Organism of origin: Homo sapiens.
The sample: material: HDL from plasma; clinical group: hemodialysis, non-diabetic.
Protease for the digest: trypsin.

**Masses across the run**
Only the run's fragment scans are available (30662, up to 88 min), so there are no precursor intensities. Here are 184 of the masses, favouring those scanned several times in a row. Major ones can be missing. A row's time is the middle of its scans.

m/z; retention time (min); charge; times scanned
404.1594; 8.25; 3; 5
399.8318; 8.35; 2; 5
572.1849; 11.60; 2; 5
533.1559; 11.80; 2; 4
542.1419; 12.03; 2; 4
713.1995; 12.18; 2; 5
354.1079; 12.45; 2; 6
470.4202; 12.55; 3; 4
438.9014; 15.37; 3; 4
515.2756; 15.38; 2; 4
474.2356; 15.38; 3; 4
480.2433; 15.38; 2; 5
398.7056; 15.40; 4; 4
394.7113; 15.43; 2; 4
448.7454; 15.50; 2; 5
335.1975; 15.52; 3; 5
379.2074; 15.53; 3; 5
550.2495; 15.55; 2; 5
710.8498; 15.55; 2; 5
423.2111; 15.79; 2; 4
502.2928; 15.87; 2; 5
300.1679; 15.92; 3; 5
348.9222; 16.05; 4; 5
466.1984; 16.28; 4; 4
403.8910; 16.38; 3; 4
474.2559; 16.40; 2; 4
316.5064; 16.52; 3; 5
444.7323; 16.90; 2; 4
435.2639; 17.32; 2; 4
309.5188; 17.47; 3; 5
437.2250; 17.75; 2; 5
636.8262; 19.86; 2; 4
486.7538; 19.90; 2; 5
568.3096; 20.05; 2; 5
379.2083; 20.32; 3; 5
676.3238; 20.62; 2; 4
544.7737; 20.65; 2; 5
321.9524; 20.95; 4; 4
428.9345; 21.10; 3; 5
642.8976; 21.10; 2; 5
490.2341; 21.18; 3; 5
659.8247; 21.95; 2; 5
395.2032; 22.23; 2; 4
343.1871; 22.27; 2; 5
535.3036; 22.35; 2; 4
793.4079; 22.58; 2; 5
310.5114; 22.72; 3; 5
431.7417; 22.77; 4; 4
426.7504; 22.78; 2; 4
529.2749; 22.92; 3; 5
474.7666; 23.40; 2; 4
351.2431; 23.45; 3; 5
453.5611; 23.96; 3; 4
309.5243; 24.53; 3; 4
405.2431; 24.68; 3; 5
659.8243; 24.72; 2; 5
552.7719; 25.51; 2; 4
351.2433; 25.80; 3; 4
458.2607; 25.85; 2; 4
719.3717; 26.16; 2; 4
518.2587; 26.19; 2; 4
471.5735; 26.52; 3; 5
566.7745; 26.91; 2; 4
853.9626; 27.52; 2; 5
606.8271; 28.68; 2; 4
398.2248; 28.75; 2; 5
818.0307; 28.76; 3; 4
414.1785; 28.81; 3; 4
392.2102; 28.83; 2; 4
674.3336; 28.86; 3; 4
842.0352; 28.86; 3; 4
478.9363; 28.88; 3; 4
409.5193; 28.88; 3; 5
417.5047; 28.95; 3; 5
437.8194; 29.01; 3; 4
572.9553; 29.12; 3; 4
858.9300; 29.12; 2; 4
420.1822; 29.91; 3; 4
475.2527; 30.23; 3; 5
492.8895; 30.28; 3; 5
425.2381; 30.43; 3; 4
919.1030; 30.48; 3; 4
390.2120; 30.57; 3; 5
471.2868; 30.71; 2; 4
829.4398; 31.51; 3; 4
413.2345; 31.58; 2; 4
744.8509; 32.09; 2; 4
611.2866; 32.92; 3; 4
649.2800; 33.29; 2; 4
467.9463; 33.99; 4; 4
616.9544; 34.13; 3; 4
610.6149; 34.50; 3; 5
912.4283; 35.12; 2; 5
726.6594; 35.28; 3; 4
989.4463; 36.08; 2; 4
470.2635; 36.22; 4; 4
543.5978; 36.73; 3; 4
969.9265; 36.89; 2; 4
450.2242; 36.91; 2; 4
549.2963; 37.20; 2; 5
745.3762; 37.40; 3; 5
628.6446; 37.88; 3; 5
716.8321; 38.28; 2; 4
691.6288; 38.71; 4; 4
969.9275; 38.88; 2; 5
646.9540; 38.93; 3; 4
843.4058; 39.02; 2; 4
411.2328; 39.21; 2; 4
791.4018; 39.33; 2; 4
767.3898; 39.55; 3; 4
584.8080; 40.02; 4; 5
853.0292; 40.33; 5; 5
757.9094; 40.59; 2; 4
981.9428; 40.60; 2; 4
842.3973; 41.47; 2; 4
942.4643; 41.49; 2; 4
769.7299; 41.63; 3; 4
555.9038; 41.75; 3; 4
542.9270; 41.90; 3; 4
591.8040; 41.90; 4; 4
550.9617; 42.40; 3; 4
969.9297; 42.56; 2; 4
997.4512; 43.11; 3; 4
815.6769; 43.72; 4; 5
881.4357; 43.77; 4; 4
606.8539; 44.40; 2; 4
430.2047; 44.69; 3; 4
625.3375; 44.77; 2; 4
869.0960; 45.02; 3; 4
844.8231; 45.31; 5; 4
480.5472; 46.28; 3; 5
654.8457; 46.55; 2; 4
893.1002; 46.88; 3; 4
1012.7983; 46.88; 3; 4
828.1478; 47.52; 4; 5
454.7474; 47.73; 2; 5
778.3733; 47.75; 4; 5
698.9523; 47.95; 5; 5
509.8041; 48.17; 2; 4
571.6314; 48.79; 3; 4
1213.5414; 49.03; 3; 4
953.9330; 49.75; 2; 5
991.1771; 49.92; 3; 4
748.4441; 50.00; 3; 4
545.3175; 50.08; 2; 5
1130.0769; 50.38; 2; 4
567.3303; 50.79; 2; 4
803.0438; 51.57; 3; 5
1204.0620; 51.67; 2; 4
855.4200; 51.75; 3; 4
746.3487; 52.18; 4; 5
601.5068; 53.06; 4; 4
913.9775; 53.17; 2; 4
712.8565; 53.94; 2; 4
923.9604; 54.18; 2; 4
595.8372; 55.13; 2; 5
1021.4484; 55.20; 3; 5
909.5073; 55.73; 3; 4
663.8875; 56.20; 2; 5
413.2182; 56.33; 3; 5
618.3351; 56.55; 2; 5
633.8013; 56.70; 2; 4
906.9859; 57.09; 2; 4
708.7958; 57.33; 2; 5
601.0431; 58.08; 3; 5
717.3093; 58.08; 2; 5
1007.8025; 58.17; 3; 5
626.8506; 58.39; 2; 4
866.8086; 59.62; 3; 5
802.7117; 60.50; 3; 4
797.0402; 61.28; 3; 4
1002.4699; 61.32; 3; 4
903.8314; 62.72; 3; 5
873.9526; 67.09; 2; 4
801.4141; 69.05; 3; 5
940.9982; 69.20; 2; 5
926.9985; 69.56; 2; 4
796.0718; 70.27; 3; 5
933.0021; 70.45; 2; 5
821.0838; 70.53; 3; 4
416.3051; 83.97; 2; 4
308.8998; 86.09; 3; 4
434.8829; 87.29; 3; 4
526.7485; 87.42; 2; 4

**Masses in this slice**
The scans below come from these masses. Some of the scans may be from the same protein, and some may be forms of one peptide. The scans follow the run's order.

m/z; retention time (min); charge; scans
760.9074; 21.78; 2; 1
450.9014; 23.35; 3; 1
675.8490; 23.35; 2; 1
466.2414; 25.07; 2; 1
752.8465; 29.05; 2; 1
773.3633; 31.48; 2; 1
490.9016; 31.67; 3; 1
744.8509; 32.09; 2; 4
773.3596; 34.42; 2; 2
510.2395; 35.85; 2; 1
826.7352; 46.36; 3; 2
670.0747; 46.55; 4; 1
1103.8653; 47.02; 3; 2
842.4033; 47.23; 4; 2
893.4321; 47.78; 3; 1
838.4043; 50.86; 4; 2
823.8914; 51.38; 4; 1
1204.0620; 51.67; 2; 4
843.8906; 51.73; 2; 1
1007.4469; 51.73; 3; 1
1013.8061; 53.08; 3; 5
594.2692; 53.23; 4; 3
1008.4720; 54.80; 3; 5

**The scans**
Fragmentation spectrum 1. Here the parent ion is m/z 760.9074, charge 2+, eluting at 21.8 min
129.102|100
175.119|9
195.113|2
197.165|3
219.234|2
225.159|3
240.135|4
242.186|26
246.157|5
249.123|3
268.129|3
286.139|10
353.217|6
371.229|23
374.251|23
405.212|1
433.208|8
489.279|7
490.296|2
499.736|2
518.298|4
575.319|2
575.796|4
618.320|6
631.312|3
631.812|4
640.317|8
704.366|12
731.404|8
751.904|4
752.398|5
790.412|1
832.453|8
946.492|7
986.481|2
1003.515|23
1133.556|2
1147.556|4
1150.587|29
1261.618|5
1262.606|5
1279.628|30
Ranking:
* LKEFGNTLEDKAR	99%
From: Apolipoprotein C-I (APOC1, P02654)
Peak annotations:
  175.119 y1
  246.157 y2
  374.251 y3
  489.279 y4
  618.320 y5
  731.404 y6
  832.453 y7
  946.492 y8
  1003.515 y9
  1150.587 y10
  575.796 y10++
  1279.628 y11
  640.317 y11++
  704.366 y12++
  242.186 b2
  371.229 b3
  518.298 b4
  575.319 b5
  790.412 b7
  1147.556 b10
  986.481 y9-NH3
  1133.556 y10-NH3
  1261.618 y11-H2O
  1262.606 y11-NH3
  631.312 y11-H2O++
  225.159 b2-NH3
  353.217 b3-H2O
  751.904 precursor-H2O++
  752.398 precursor-NH3++
  405.212 int KEF
  631.812 y11-H2O++ isotope

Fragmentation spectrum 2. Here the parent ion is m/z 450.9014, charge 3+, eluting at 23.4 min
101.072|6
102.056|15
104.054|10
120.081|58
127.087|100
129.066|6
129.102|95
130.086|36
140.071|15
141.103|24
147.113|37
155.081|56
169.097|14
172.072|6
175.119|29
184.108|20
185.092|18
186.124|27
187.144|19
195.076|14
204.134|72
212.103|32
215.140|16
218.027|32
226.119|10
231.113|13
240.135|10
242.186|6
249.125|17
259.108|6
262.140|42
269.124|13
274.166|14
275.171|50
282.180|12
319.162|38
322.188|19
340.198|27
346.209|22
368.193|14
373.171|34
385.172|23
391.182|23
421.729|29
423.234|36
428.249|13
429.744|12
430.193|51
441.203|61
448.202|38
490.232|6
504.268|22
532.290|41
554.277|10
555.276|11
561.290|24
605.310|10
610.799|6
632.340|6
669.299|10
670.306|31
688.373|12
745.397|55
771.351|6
Ranking: no reliable match

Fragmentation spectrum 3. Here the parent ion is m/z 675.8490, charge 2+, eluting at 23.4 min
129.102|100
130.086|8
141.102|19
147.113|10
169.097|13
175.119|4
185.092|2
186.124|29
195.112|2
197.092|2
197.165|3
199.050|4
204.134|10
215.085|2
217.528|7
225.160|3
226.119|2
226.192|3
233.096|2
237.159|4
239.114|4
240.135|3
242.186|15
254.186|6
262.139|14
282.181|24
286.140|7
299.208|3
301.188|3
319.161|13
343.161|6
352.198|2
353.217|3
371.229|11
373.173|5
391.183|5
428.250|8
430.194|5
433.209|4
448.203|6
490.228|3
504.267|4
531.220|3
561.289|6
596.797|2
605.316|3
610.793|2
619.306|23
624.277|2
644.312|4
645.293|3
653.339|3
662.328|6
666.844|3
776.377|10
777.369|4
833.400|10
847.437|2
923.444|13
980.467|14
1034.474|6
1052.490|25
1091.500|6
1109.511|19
Ranking: no confident match

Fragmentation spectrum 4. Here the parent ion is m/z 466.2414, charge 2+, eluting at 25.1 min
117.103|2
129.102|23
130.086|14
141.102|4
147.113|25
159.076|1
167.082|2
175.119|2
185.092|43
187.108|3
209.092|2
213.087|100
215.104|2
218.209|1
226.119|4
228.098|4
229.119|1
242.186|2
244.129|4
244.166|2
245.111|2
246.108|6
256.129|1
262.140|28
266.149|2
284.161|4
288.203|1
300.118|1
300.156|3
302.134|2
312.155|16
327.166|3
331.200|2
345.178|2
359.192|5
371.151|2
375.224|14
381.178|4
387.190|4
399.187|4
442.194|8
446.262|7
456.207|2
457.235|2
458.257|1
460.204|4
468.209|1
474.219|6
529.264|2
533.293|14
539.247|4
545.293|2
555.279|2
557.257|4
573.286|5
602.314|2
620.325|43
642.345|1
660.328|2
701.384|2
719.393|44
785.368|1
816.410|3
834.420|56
Ranking:
* PDVSSALDK	99%
From: Apolipoprotein C-I (APOC1, P02654)
Peak annotations:
  147.113 y1
  262.140 y2
  375.224 y3
  446.262 y4
  533.293 y5
  620.325 y6
  719.393 y7
  834.420 y8
  213.087 b2
  312.155 b3
  399.187 b4
  557.257 b6
  785.368 b8
  129.102 y1-H2O
  130.086 y1-NH3
  244.129 y2-H2O
  245.111 y2-NH3
  602.314 y6-H2O
  701.384 y7-H2O
  816.410 y8-H2O
  381.178 b4-H2O
  468.209 b5-H2O
  539.247 b6-H2O
  185.092 a2
  284.161 a3
  529.264 a6
  457.235 precursor-H2O++
  159.076 int SA
  187.108 int VS
  215.104 int DV
  228.098 int SSA-H2O
  229.119 int LD
  246.108 int SSA
  300.156 int ALD
  302.134 int DVS
  345.178 int VSSA
  359.192 int SSAL
  387.190 int SALD

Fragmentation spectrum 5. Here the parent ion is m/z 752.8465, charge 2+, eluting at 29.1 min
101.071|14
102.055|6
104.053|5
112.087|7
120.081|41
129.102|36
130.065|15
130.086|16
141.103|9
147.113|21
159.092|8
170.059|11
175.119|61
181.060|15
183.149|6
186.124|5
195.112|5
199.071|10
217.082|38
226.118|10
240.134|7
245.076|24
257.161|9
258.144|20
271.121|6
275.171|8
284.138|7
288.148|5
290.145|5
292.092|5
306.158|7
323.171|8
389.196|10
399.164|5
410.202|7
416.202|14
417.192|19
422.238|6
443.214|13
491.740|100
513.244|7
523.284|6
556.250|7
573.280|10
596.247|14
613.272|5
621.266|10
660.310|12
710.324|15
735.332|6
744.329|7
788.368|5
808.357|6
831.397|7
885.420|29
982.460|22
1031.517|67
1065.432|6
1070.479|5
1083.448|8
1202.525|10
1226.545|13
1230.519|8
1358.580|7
Ranking:
* MREW(ox)FSETFQK	70%
From: Apolipoprotein C-I (APOC1, P02654), if the peptide is right
Peak annotations:
  147.113 y1
  275.171 y2
  422.238 y3
  523.284 y4
  288.148 b2
  417.192 b3
  1083.448 b8
  1230.519 b9
  1358.580 b10
  129.102 y1-H2O
  130.086 y1-NH3
  257.161 y2-H2O
  258.144 y2-NH3
  271.121 b2-NH3
  1065.432 b8-H2O
  389.196 a3
  1202.525 a9
  744.329 precursor-NH3++
  101.071 imm. Q
  102.055 imm. E
  104.053 imm. M
  112.087 imm. R-NH3
  120.081 imm. F
  159.092 imm. W

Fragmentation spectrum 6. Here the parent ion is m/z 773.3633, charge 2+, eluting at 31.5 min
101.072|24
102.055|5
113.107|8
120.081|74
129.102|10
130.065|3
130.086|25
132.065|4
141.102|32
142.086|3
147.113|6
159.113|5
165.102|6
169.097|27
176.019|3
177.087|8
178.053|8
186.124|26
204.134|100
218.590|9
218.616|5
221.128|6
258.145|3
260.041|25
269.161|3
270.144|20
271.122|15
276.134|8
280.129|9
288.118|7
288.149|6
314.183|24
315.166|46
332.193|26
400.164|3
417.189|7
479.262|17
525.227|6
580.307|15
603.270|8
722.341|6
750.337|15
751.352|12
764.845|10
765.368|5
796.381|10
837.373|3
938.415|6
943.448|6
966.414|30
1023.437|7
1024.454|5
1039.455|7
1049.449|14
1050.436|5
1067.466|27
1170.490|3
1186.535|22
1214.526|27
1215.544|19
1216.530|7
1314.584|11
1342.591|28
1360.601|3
Ranking: unknown

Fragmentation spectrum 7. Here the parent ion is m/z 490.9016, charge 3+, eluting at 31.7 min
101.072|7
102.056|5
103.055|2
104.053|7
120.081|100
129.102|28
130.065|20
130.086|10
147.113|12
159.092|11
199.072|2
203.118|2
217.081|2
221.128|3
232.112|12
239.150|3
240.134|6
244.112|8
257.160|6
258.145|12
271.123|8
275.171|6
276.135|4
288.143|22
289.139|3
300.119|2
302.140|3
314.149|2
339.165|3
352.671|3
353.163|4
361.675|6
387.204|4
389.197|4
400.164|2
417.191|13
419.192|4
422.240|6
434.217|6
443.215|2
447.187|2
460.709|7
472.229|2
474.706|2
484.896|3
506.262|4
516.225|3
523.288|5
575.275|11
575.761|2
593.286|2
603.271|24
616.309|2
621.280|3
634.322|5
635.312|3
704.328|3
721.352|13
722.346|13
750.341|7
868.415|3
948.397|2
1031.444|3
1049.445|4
Ranking:
* MREWFSE(-h2o)TFQK	90%
From: Apolipoprotein C-I (APOC1, P02654)
Peak annotations:
  147.113 y1
  275.171 y2
  422.240 y3
  523.288 y4
  634.322 y5
  721.352 y6
  868.415 y7
  417.191 b3
  603.271 b4
  302.140 b4++
  750.341 b5
  419.192 b6++
  948.397 b7
  474.706 b7++
  1049.445 b8
  129.102 y1-H2O
  130.086 y1-NH3
  257.160 y2-H2O
  258.145 y2-NH3
  506.262 y4-NH3
  616.309 y5-H2O
  704.328 y6-NH3
  352.671 y6-NH3++
  271.123 b2-NH3
  400.164 b3-NH3
  1031.444 b8-H2O
  516.225 b8-H2O++
  389.197 a3
  575.275 a4
  722.346 a5
  484.896 precursor-H2O+++
  199.072 int SE(-h2o)
  276.135 int FQ
  300.119 int SE(-h2o)T
  447.187 int FSE(-h2o)T
  472.229 int REW
  101.072 imm. Q
  102.056 imm. E
  104.053 imm. M
  120.081 imm. F
  159.092 imm. W

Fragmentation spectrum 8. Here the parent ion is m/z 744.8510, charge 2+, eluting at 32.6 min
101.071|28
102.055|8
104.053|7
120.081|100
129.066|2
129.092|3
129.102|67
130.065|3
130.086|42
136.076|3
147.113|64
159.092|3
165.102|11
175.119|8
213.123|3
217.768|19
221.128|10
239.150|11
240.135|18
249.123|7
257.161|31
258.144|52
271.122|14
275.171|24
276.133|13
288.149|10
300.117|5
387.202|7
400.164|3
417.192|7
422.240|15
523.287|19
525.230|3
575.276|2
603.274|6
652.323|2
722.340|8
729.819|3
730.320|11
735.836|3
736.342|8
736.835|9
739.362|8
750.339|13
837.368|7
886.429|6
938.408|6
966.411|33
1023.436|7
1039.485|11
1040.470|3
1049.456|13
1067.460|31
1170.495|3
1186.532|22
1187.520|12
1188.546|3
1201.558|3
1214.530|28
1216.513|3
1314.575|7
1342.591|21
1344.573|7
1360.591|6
Against scan 7, the neutral mass is about 18.00 Da heavier. Shared peaks include scan 7's b3, b4, b5, y1, y2, y3 and y4. Moved by the same mass: that scan's b7 to 966.411, b8 to 1067.460, y5 to 652.323, y6 to 739.362, y7 to 886.429.
Ranking:
* MREWFSETFQK	99%
From: Apolipoprotein C-I (APOC1, P02654)
Peak annotations:
  147.113 y1
  275.171 y2
  422.240 y3
  523.287 y4
  652.323 y5
  739.362 y6
  886.429 y7
  1201.558 y9
  288.149 b2
  417.192 b3
  603.274 b4
  750.339 b5
  837.368 b6
  966.411 b7
  1067.460 b8
  1214.530 b9
  1342.591 b10
  129.102 y1-H2O
  130.086 y1-NH3
  257.161 y2-H2O
  258.144 y2-NH3
  722.340 y6-NH3
  271.122 b2-NH3
  400.164 b3-NH3
  1049.456 b8-H2O
  525.230 b8-H2O++
  575.276 a4
  1186.532 a9
  736.342 precursor-NH3++
  221.128 int TF-CO
  249.123 int TF
  276.133 int FQ
  101.071 imm. Q
  102.055 imm. E
  104.053 imm. M
  120.081 imm. F
  159.092 imm. W

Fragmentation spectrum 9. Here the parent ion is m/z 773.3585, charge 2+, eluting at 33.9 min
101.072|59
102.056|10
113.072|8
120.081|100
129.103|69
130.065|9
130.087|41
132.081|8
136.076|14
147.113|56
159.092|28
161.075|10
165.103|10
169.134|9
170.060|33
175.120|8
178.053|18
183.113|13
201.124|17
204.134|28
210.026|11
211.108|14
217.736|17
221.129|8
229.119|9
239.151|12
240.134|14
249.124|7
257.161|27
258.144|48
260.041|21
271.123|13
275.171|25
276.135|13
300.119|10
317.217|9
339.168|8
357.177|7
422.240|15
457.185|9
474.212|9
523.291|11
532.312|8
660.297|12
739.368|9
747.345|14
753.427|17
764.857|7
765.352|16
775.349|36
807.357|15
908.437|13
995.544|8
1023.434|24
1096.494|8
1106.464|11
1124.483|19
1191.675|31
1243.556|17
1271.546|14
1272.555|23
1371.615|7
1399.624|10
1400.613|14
Compared with scan 8, this peptide measures about 57.02 Da heavier. Shared peaks include scan 8's y1, y2, y3, y4 and y6. Moved by the same mass: that scan's b3 to 474.212, b4 to 660.297, b5 to 807.357, b7 to 1023.434, b8 to 1124.483.
Ranking:
* MRE(cam)WFSETFQK	65%
* (cam)-MREWFSETFQK	10%
Same sequence; the site is what is uncertain.
From: Apolipoprotein C-I (APOC1, P02654), if the peptide is right
Peak annotations (top candidate):
  147.113 y1
  275.171 y2
  422.240 y3
  523.291 y4
  739.368 y6
  474.212 b3
  660.297 b4
  807.357 b5
  1023.434 b7
  1124.483 b8
  1271.546 b9
  1399.624 b10
  129.103 y1-H2O
  130.087 y1-NH3
  257.161 y2-H2O
  258.144 y2-NH3
  271.123 b2-NH3
  457.185 b3-NH3
  1106.464 b8-H2O
  1096.494 a8
  1243.556 a9
  1371.615 a10
  764.857 precursor-NH3++
  101.072 imm. Q
  102.056 imm. E
  120.081 imm. F
  159.092 imm. W

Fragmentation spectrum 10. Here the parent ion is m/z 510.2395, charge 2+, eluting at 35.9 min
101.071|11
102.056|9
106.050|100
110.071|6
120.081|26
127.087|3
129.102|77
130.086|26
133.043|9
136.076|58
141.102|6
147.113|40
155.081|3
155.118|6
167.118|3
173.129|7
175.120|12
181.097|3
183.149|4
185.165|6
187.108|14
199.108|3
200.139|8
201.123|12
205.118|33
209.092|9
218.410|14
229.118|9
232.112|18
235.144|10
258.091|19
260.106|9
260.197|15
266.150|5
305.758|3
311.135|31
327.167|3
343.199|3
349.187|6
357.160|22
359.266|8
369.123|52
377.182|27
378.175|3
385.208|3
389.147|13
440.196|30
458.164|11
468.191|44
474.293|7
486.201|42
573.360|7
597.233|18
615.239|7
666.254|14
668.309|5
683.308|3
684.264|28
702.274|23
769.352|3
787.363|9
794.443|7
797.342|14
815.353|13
Ranking:
* EPC(cam)VESLVS	99%
From: Apolipoprotein A-II (APOA2, P02652)
Peak annotations:
  106.050 y1
  205.118 y2
  486.201 b4
  615.239 b5
  702.274 b6
  815.353 b7
  187.108 y2-H2O
  209.092 b2-H2O
  369.123 b3-H2O
  468.191 b4-H2O
  597.233 b5-H2O
  684.264 b6-H2O
  797.342 b7-H2O
  102.056 a1
  199.108 a2
  787.363 a7
  357.160 int PC(cam)V
  389.147 int C(cam)VE
  133.043 imm. C(cam)

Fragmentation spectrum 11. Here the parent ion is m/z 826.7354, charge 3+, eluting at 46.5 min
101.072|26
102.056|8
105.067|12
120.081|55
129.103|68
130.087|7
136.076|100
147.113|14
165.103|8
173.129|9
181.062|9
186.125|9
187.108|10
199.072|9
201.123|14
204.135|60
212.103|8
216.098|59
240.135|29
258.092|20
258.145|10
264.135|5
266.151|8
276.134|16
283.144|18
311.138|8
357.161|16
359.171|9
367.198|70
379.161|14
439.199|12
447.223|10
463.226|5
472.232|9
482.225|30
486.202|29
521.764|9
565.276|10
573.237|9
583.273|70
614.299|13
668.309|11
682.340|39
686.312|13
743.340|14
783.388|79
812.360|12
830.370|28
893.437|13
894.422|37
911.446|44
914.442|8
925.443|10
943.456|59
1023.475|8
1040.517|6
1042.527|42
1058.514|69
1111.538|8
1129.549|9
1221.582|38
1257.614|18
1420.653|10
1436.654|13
Ranking:
* KEPC(cam)VESLVSQYFQTVTDYGK	99%
From: Apolipoprotein A-II (APOA2, P02652)
Peak annotations:
  147.113 y1
  204.135 y2
  367.198 y3
  482.225 y4
  583.273 y5
  682.340 y6
  783.388 y7
  911.446 y8
  1058.514 y9
  1221.582 y10
  1436.654 y12
  258.145 b2
  614.299 b5
  743.340 b6
  830.370 b7
  943.456 b8
  472.232 b8++
  1042.527 b9
  521.764 b9++
  1129.549 b10
  565.276 b10++
  1257.614 b11
  129.103 y1-H2O
  130.087 y1-NH3
  186.125 y2-H2O
  187.108 y2-NH3
  893.437 y8-H2O
  894.422 y8-NH3
  447.223 y8-H2O++
  1040.517 y9-H2O
  240.135 b2-H2O
  812.360 b7-H2O
  925.443 b8-H2O
  463.226 b8-H2O++
  1111.538 b10-H2O
  173.129 int SL-CO
  201.123 int SL
  216.098 int SQ
  258.092 int PC(cam)
  276.134 int FQ
  283.144 int YF-CO
  311.138 int YF
  357.161 int PC(cam)V
  379.161 int SQY
  439.199 int QYF
  486.202 int EPC(cam)V
  573.237 int PC(cam)VES
  101.072 imm. Q
  102.056 imm. E
  120.081 imm. F
  136.076 imm. Y

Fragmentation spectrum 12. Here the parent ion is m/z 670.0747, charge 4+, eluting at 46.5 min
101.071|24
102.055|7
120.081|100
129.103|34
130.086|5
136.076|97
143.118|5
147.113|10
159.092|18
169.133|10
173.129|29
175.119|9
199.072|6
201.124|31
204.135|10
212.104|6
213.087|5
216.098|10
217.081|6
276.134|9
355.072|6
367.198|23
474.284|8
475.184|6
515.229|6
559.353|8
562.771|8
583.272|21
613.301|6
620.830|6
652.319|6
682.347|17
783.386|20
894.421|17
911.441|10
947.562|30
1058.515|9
Compared with scan 11, this peptide measures about 199.09 Da heavier. The peaks in common include that scan's y1, y2, y3, y5, y6, y7, y8 and y9.
Ranking:
* QAKEPC(cam)VESLVSQYFQTVTDYGK	90%
From: Apolipoprotein A-II (APOA2, P02652)
Peak annotations:
  147.113 y1
  204.135 y2
  367.198 y3
  583.272 y5
  682.347 y6
  783.386 y7
  911.441 y8
  1058.515 y9
  515.229 b9++
  129.103 y1-H2O
  130.086 y1-NH3
  894.421 y8-NH3
  562.771 b10-H2O++
  101.071 a1
  173.129 int SL-CO
  199.072 int ES-H2O
  201.124 int SL
  216.098 int SQ
  217.081 int ES
  276.134 int FQ
  102.055 imm. E
  120.081 imm. F
  136.076 imm. Y

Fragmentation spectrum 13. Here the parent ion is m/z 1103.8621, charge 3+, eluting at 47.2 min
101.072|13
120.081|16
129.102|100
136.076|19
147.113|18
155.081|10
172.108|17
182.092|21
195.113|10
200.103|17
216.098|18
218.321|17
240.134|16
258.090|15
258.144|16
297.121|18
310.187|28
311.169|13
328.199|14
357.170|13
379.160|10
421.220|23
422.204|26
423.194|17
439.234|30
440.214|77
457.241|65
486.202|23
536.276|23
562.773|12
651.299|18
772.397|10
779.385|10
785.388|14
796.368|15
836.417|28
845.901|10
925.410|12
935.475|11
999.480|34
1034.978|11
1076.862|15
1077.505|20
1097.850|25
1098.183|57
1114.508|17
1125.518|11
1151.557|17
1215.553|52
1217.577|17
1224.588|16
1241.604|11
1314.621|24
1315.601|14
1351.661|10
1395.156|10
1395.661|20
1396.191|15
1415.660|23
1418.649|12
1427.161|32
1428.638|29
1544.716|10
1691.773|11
Compared with scan 12, the neutral mass is about 632.29 Da heavier. Recurring here: that scan's y1. Moved by the same mass: that scan's y2 to 836.417 (y7 here), y3 to 999.480 (y8 here), y5 to 1215.553 (y10 here), y6 to 1314.621 (y11 here), y7 to 1415.660 (y12 here).
Ranking:
* QAKEPC(cam)VESLVSQYFQTVTDYGKDLM(ox)EK	99%
From: Apolipoprotein A-II (APOA2, P02652)
Peak annotations:
  147.113 y1
  423.194 y3
  536.276 y4
  651.299 y5
  779.385 y6
  836.417 y7
  999.480 y8
  1114.508 y9
  1215.553 y10
  1314.621 y11
  1415.660 y12
  845.901 y14++
  1034.978 y17++
  1427.161 y24++
  200.103 b2
  328.199 b3
  457.241 b4
  1241.604 b11
  129.102 y1-H2O
  258.144 y2-H2O
  935.475 y8-CH4SO
  1151.557 y10-CH4SO
  1418.649 y24-NH3++
  182.092 b2-H2O
  310.187 b3-H2O
  311.169 b3-NH3
  439.234 b4-H2O
  440.214 b4-NH3
  796.368 b7-NH3
  925.410 b8-NH3
  1125.518 b10-NH3
  562.773 b10-H2O++
  1224.588 b11-NH3
  101.072 a1
  172.108 a2
  1097.850 precursor-H2O+++
  1098.183 precursor-NH3+++
  216.098 int SQ
  258.090 int PC(cam)
  379.160 int SQY
  486.202 int EPC(cam)V
  120.081 imm. F
  136.076 imm. Y

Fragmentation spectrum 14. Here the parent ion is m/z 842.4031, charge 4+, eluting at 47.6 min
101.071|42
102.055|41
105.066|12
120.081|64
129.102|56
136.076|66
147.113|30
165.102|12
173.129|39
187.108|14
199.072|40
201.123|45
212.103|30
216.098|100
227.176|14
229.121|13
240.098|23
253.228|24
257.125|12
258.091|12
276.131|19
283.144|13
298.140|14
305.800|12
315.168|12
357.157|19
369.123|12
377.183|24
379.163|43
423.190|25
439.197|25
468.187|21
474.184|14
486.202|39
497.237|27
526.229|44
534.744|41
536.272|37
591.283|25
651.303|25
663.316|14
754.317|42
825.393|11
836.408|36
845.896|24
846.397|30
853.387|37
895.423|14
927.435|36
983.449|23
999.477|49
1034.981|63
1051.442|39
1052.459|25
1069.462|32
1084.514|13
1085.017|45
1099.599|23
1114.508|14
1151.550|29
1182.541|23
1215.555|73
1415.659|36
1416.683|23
Ranking:
* QAK(cam)EPC(cam)VESLVSQYFQTVTDYGKDLM(ox)EK	10%
* QAKE(cam)PC(cam)VESLVSQYFQTVTDYGKDLM(ox)EK	10%
* (cam)-QAKEPC(cam)VESLVSQYFQTVTDYGKDLM(ox)EK	5%
Same sequence; the site is what is uncertain.
From: Apolipoprotein A-II (APOA2, P02652), if the peptide is right
Peak annotations (top candidate):
  147.113 y1
  423.190 y3
  212.103 y3++
  536.272 y4
  651.303 y5
  836.408 y7
  999.477 y8
  1114.508 y9
  1215.555 y10
  1415.659 y12
  845.896 y14++
  927.435 y15++
  1034.981 y17++
  1084.514 y18++
  129.102 y1-H2O
  1151.550 y10-CH4SO
  497.237 b4-NH3
  754.317 b6-NH3
  853.387 b7-NH3
  1069.462 b9-NH3
  534.744 b9-H2O++
  1182.541 b10-NH3
  591.283 b10-H2O++
  101.071 a1
  173.129 int SL-CO
  187.108 int VS
  201.123 int SL
  216.098 int SQ
  258.091 int PC(cam)
  315.168 int K(cam)E
  357.157 int PC(cam)V
  377.183 int FQT
  379.163 int SQY
  439.197 int QYF
  486.202 int EPC(cam)V
  526.229 int SQYF
  102.055 imm. E
  120.081 imm. F
  136.076 imm. Y
  846.397 y14++ isotope

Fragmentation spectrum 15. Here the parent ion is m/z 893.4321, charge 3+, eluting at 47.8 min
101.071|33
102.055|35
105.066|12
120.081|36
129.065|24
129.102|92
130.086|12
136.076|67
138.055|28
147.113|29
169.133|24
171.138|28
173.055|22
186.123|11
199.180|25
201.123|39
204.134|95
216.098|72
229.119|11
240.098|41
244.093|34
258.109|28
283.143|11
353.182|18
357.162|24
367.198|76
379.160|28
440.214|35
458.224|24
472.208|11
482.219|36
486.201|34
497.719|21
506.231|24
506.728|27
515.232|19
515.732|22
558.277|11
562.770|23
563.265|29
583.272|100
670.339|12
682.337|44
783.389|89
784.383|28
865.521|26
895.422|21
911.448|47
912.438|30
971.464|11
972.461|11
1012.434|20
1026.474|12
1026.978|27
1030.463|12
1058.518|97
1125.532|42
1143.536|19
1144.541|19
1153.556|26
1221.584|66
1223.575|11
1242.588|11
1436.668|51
Relative to scan 12, this peptide measures about 1.00 Da heavier. Recurring here: that scan's y1, y2, y3, y5, y6, y7, y8 and y9. Shifted by that mass, divided by the ion's charge: that scan's b9++ to 515.732.
Ranking:
* Q(deam)AKEPC(cam)VESLVSQYFQTVTDYGK	75%
From: Apolipoprotein A-II (APOA2, P02652), if the peptide is right
Peak annotations:
  147.113 y1
  204.134 y2
  367.198 y3
  583.272 y5
  682.337 y6
  783.389 y7
  911.448 y8
  1058.518 y9
  1221.584 y10
  1436.668 y12
  458.224 b4
  515.732 b9++
  1143.536 b10
  129.102 y1-H2O
  130.086 y1-NH3
  186.123 y2-H2O
  440.214 b4-H2O
  1012.434 b9-H2O
  506.728 b9-H2O++
  1125.532 b10-H2O
  563.265 b10-H2O++
  102.055 a1
  201.123 int SL
  216.098 int SQ
  229.119 int VE
  357.162 int PC(cam)V
  379.160 int SQY
  486.201 int EPC(cam)V
  515.232 int KEPC(cam)
  101.071 imm. Q
  120.081 imm. F
  136.076 imm. Y
  1144.541 b10 isotope

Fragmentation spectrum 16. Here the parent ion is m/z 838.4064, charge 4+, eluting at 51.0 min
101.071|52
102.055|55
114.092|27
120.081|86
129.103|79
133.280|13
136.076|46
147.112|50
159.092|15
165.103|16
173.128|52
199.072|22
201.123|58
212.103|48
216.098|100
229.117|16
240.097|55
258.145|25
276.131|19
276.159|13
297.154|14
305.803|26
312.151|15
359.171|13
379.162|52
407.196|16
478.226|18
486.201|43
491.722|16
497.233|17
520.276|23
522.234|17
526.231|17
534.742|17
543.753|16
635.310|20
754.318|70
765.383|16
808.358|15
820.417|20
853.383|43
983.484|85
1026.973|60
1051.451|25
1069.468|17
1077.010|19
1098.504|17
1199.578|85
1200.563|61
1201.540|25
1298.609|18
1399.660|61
Ranking:
* QAK(cam)EPC(cam)VESLVSQYFQTVTDYGKDLMEK	15%
* QAKE(cam)PC(cam)VESLVSQYFQTVTDYGKDLMEK	10%
* (cam)-QAKEPC(cam)VESLVSQYFQTVTDYGKDLMEK	10%
Same sequence; the site is what is uncertain.
From: Apolipoprotein A-II (APOA2, P02652), if the peptide is right
Peak annotations (top candidate):
  147.112 y1
  276.159 y2
  407.196 y3
  520.276 y4
  635.310 y5
  820.417 y7
  983.484 y8
  1098.504 y9
  1298.609 y11
  1399.660 y12
  543.753 b9++
  1199.578 b10
  1026.973 b17++
  129.103 y1-H2O
  258.145 y2-H2O
  497.233 b4-NH3
  297.154 b5-H2O++
  754.318 b6-NH3
  853.383 b7-NH3
  491.722 b8-NH3++
  1069.468 b9-NH3
  534.742 b9-H2O++
  101.071 a1
  173.128 int SL-CO
  201.123 int SL
  216.098 int SQ
  229.117 int VE
  379.162 int SQY
  478.226 int VSQY
  486.201 int EPC(cam)V
  526.231 int SQYF
  102.055 imm. E
  120.081 imm. F
  136.076 imm. Y

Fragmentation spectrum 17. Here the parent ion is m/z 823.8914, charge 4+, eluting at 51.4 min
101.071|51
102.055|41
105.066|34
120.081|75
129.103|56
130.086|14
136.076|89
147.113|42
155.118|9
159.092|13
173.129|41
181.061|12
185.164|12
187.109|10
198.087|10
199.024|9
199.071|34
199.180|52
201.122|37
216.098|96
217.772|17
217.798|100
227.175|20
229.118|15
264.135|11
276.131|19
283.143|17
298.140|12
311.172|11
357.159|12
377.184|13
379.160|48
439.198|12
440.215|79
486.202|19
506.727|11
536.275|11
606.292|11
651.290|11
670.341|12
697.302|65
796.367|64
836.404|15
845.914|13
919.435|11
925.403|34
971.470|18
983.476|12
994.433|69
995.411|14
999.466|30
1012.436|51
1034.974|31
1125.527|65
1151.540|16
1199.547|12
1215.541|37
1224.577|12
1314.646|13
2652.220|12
Against scan 13, the neutral mass is about 17.03 Da lighter. Shared peaks include that scan's y4, y5, y7, y8, y10, y11, y14++ and y17++. Shifted by that mass: scan 13's b3 to 311.172, b4 to 440.215, b11 to 1224.577.
Ranking:
* (pyro)-QAKEPC(cam)VESLVSQYFQTVTDYGKDLM(ox)EK	99%
From: Apolipoprotein A-II (APOA2, P02652)
Peak annotations:
  147.113 y1
  536.275 y4
  651.290 y5
  836.404 y7
  999.466 y8
  1215.541 y10
  1314.646 y11
  845.914 y14++
  1034.974 y17++
  919.435 y23+++
  311.172 b3
  440.215 b4
  697.302 b6
  796.367 b7
  925.403 b8
  1012.436 b9
  506.727 b9++
  1125.527 b10
  1224.577 b11
  129.103 y1-H2O
  130.086 y1-NH3
  994.433 b9-H2O
  995.411 b9-NH3
  173.129 int SL-CO
  187.109 int VS
  198.087 int SQ-H2O
  201.122 int SL
  216.098 int SQ
  229.118 int VE
  357.159 int PC(cam)V
  377.184 int FQT
  379.160 int SQY
  439.198 int QYF
  486.202 int EPC(cam)V
  101.071 imm. Q
  102.055 imm. E
  120.081 imm. F
  136.076 imm. Y

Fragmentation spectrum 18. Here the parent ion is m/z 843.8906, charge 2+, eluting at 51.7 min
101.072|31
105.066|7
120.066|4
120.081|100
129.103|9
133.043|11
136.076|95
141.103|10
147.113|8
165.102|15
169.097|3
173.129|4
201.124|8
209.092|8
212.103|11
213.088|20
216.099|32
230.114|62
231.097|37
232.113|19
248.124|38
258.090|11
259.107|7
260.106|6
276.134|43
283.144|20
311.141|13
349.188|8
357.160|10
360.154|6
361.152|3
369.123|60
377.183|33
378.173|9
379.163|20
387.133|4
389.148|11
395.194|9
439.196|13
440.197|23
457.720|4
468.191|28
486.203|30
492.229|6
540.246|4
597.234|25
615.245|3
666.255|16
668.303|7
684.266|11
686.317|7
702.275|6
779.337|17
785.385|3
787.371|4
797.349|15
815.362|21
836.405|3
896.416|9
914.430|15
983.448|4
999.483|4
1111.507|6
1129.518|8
Relative to scan 10, the neutral mass is about 667.30 Da heavier. The peaks in common include scan 10's b4, b5, b6 and b7.
Ranking:
* EPC(cam)VESLVSQYFQT	99%
From: Apolipoprotein A-II (APOA2, P02652)
Peak annotations:
  120.066 y1
  248.124 y2
  395.194 y3
  686.317 y5
  387.133 b3
  486.203 b4
  615.245 b5
  702.275 b6
  815.362 b7
  914.430 b8
  1129.518 b10
  230.114 y2-H2O
  231.097 y2-NH3
  377.183 y3-H2O
  540.246 y4-H2O
  668.303 y5-H2O
  209.092 b2-H2O
  369.123 b3-H2O
  468.191 b4-H2O
  597.234 b5-H2O
  684.266 b6-H2O
  797.349 b7-H2O
  896.416 b8-H2O
  983.448 b9-H2O
  1111.507 b10-H2O
  787.371 a7
  173.129 int SL-CO
  201.124 int SL
  216.099 int SQ
  232.113 int C(cam)V-CO
  258.090 int PC(cam)
  260.106 int C(cam)V
  276.134 int FQ
  283.144 int YF-CO
  311.141 int YF
  357.160 int PC(cam)V
  361.152 int SQY-H2O
  379.163 int SQY
  389.148 int C(cam)VE
  439.196 int QYF
  101.072 imm. Q
  120.081 imm. F
  133.043 imm. C(cam)
  136.076 imm. Y

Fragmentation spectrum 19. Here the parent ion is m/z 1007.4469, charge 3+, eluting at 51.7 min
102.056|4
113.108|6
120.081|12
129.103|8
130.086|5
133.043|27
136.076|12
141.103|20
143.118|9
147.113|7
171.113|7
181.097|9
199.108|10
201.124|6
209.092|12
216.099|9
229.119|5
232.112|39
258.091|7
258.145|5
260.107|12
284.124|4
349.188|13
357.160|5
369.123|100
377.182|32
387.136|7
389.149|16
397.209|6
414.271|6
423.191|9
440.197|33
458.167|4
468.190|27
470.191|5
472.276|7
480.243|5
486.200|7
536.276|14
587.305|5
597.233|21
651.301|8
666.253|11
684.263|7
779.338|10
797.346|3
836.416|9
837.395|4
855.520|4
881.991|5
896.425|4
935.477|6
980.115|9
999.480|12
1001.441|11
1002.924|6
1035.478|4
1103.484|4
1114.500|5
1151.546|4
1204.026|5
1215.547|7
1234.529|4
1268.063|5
Ranking: no peptide assigned

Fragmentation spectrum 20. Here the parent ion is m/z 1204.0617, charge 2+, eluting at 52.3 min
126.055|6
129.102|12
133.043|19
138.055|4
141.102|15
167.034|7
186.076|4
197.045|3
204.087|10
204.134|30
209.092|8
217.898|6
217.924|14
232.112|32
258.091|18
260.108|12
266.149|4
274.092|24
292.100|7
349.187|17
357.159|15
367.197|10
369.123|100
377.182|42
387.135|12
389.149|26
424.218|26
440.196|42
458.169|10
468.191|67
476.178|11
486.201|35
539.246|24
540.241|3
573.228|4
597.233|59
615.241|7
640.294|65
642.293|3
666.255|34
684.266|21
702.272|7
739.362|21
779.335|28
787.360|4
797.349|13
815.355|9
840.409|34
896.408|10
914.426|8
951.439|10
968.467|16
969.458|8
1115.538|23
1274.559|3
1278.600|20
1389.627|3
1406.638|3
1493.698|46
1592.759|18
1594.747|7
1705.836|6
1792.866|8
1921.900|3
Compared with scan 18, the neutral mass is about 720.34 Da heavier. The peaks in common include scan 18's b3, b4, b5, b6, b7 and b8. Shifted by that mass: that scan's y1 to 840.409 (y7 here), y2 to 968.467 (y8 here), y3 to 1115.538 (y9 here).
Ranking:
* EPC(cam)VESLVSQYFQTVTD(cam)YGK	70%
From: Apolipoprotein A-II (APOA2, P02652), if the peptide is right
Peak annotations:
  204.134 y2
  367.197 y3
  539.246 y4
  640.294 y5
  739.362 y6
  840.409 y7
  968.467 y8
  1115.538 y9
  1278.600 y10
  1493.698 y12
  1592.759 y13
  1705.836 y14
  1792.866 y15
  1921.900 y16
  387.135 b3
  486.201 b4
  615.241 b5
  702.272 b6
  815.355 b7
  914.426 b8
  129.102 y1-H2O
  349.187 y3-H2O
  951.439 y8-NH3
  1389.627 y11-NH3
  209.092 b2-H2O
  369.123 b3-H2O
  468.191 b4-H2O
  597.233 b5-H2O
  684.266 b6-H2O
  797.349 b7-H2O
  896.408 b8-H2O
  1274.559 b11-H2O
  787.360 a7
  232.112 int C(cam)V-CO
  258.091 int PC(cam)
  260.108 int C(cam)V
  357.159 int PC(cam)V
  377.182 int FQT
  389.149 int C(cam)VE
  476.178 int C(cam)VES
  540.241 int YFQT
  133.043 imm. C(cam)

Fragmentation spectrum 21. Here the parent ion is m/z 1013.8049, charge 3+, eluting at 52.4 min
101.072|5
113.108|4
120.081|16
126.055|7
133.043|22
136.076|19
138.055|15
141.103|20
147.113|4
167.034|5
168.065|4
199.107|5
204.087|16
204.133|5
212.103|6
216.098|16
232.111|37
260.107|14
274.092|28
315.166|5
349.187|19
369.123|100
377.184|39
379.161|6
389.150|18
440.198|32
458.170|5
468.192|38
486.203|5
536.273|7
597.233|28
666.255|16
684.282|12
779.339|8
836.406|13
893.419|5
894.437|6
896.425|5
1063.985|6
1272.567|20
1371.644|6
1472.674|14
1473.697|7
Ranking:
* EPC(cam)VESLVSQYFQTVTD(cam)YGKDLM(ox)EK	20%
* EPC(cam)VESLVSQYFQTVTDYGK(cam)DLM(ox)EK	10%
Same sequence; the site is what is uncertain.
From: Apolipoprotein A-II (APOA2, P02652), if the peptide is right
Peak annotations (top candidate):
  147.113 y1
  212.103 y3++
  536.273 y4
  836.406 y7
  1272.567 y10
  1371.644 y11
  1472.674 y12
  486.203 b4
  369.123 b3-H2O
  468.192 b4-H2O
  597.233 b5-H2O
  896.425 b8-H2O
  199.107 a2
  216.098 int SQ
  232.111 int C(cam)V-CO
  260.107 int C(cam)V
  315.166 int VSQ
  349.187 int YGK
  377.184 int FQT
  379.161 int SQY
  389.150 int C(cam)VE
  101.072 imm. Q
  120.081 imm. F
  133.043 imm. C(cam)
  136.076 imm. Y

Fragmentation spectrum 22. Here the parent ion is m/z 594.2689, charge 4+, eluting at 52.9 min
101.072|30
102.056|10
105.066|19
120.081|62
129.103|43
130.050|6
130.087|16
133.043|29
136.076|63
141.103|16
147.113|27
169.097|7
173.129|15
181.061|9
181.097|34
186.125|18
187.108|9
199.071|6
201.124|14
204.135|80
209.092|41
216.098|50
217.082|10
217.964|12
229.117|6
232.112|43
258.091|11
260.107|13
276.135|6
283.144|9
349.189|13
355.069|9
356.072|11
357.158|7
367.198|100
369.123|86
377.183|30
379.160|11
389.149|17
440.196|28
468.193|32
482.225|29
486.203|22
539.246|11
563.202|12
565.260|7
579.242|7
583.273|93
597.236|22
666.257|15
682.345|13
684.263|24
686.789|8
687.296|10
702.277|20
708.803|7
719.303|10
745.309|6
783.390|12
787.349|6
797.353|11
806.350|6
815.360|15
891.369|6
Ranking: unassigned

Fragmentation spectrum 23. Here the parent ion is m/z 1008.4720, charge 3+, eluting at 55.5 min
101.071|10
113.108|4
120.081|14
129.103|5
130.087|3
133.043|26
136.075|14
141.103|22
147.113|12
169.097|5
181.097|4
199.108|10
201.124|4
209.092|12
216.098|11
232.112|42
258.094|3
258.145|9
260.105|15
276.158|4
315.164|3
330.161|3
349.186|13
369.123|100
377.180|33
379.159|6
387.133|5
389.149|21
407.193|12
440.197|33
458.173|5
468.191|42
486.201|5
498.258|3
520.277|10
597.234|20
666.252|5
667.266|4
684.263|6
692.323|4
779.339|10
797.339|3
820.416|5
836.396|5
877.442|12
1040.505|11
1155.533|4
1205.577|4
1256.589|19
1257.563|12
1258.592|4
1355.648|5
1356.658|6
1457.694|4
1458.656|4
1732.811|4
Ranking:
* EPC(cam)VESLVSQYFQTVTDYGKD(cam)LMEK	60%
* EPC(cam)VESLVSQYFQTVTDYGK(cam)DLMEK	10%
Same sequence; the site is what is uncertain.
From: Apolipoprotein A-II (APOA2, P02652), if the peptide is right
Peak annotations (top candidate):
  147.113 y1
  276.158 y2
  407.193 y3
  520.277 y4
  692.323 y5
  820.416 y6
  877.442 y7
  1040.505 y8
  1155.533 y9
  1256.589 y10
  1355.648 y11
  387.133 b3
  486.201 b4
  129.103 y1-H2O
  130.087 y1-NH3
  258.145 y2-H2O
  209.092 b2-H2O
  369.123 b3-H2O
  468.191 b4-H2O
  597.234 b5-H2O
  684.263 b6-H2O
  797.339 b7-H2O
  199.108 a2
  201.124 int SL
  216.098 int SQ
  232.112 int C(cam)V-CO
  260.105 int C(cam)V
  315.164 int VSQ
  349.186 int YGK
  377.180 int FQT
  379.159 int SQY
  389.149 int C(cam)VE
  101.071 imm. Q
  120.081 imm. F
  133.043 imm. C(cam)
  136.075 imm. Y
  1356.658 y11 isotope

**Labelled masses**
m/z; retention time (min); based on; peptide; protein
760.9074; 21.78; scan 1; LKEFGNTLEDKAR; APOC1
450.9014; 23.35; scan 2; unknown; -
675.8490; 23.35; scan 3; unknown; -
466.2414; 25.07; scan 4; PDVSSALDK; APOC1
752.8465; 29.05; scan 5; MREW(ox)FSETFQK (uncertain); APOC1, if the peptide is right
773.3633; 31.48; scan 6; unknown; -
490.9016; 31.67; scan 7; MREWFSE(-h2o)TFQK; APOC1
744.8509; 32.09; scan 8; MREWFSETFQK; APOC1
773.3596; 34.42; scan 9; MRE(cam)WFSETFQK (uncertain); APOC1, if the peptide is right
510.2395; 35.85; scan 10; EPC(cam)VESLVS; APOA2
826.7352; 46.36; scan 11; KEPC(cam)VESLVSQYFQTVTDYGK; APOA2
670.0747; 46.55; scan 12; QAKEPC(cam)VESLVSQYFQTVTDYGK; APOA2
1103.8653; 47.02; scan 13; QAKEPC(cam)VESLVSQYFQTVTDYGKDLM(ox)EK; APOA2
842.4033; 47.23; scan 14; QAK(cam)EPC(cam)VESLVSQYFQTVTDYGKDLM(ox)EK (only a guess); APOA2, if the peptide is right
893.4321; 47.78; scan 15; Q(deam)AKEPC(cam)VESLVSQYFQTVTDYGK (uncertain); APOA2, if the peptide is right
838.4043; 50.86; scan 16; QAK(cam)EPC(cam)VESLVSQYFQTVTDYGKDLMEK (only a guess); APOA2, if the peptide is right
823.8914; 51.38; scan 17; (pyro)-QAKEPC(cam)VESLVSQYFQTVTDYGKDLM(ox)EK; APOA2
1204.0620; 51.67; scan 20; EPC(cam)VESLVSQYFQTVTD(cam)YGK (uncertain); APOA2, if the peptide is right
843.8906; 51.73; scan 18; EPC(cam)VESLVSQYFQT; APOA2
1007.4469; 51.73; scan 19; unknown; -
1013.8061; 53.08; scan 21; EPC(cam)VESLVSQYFQTVTD(cam)YGKDLM(ox)EK (only a guess); APOA2, if the peptide is right
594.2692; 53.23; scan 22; unknown; -
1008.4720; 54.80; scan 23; EPC(cam)VESLVSQYFQTVTDYGKD(cam)LMEK (uncertain); APOA2, if the peptide is right

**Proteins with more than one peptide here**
- Scans 1, 4, 7 and 8: 3 peptides of Apolipoprotein C-I (APOC1, P02654). These scans cover residues 28-49 and 64-74 of its 83 residues. Scans 5 and 9 may belong here too.
- Scans 10, 11, 12, 13, 17 and 18: 5 peptides of Apolipoprotein A-II (APOA2, P02652). These scans cover residues 24-51 of its 100 residues. Scans 14, 15, 16, 20, 21 and 23 may belong here too.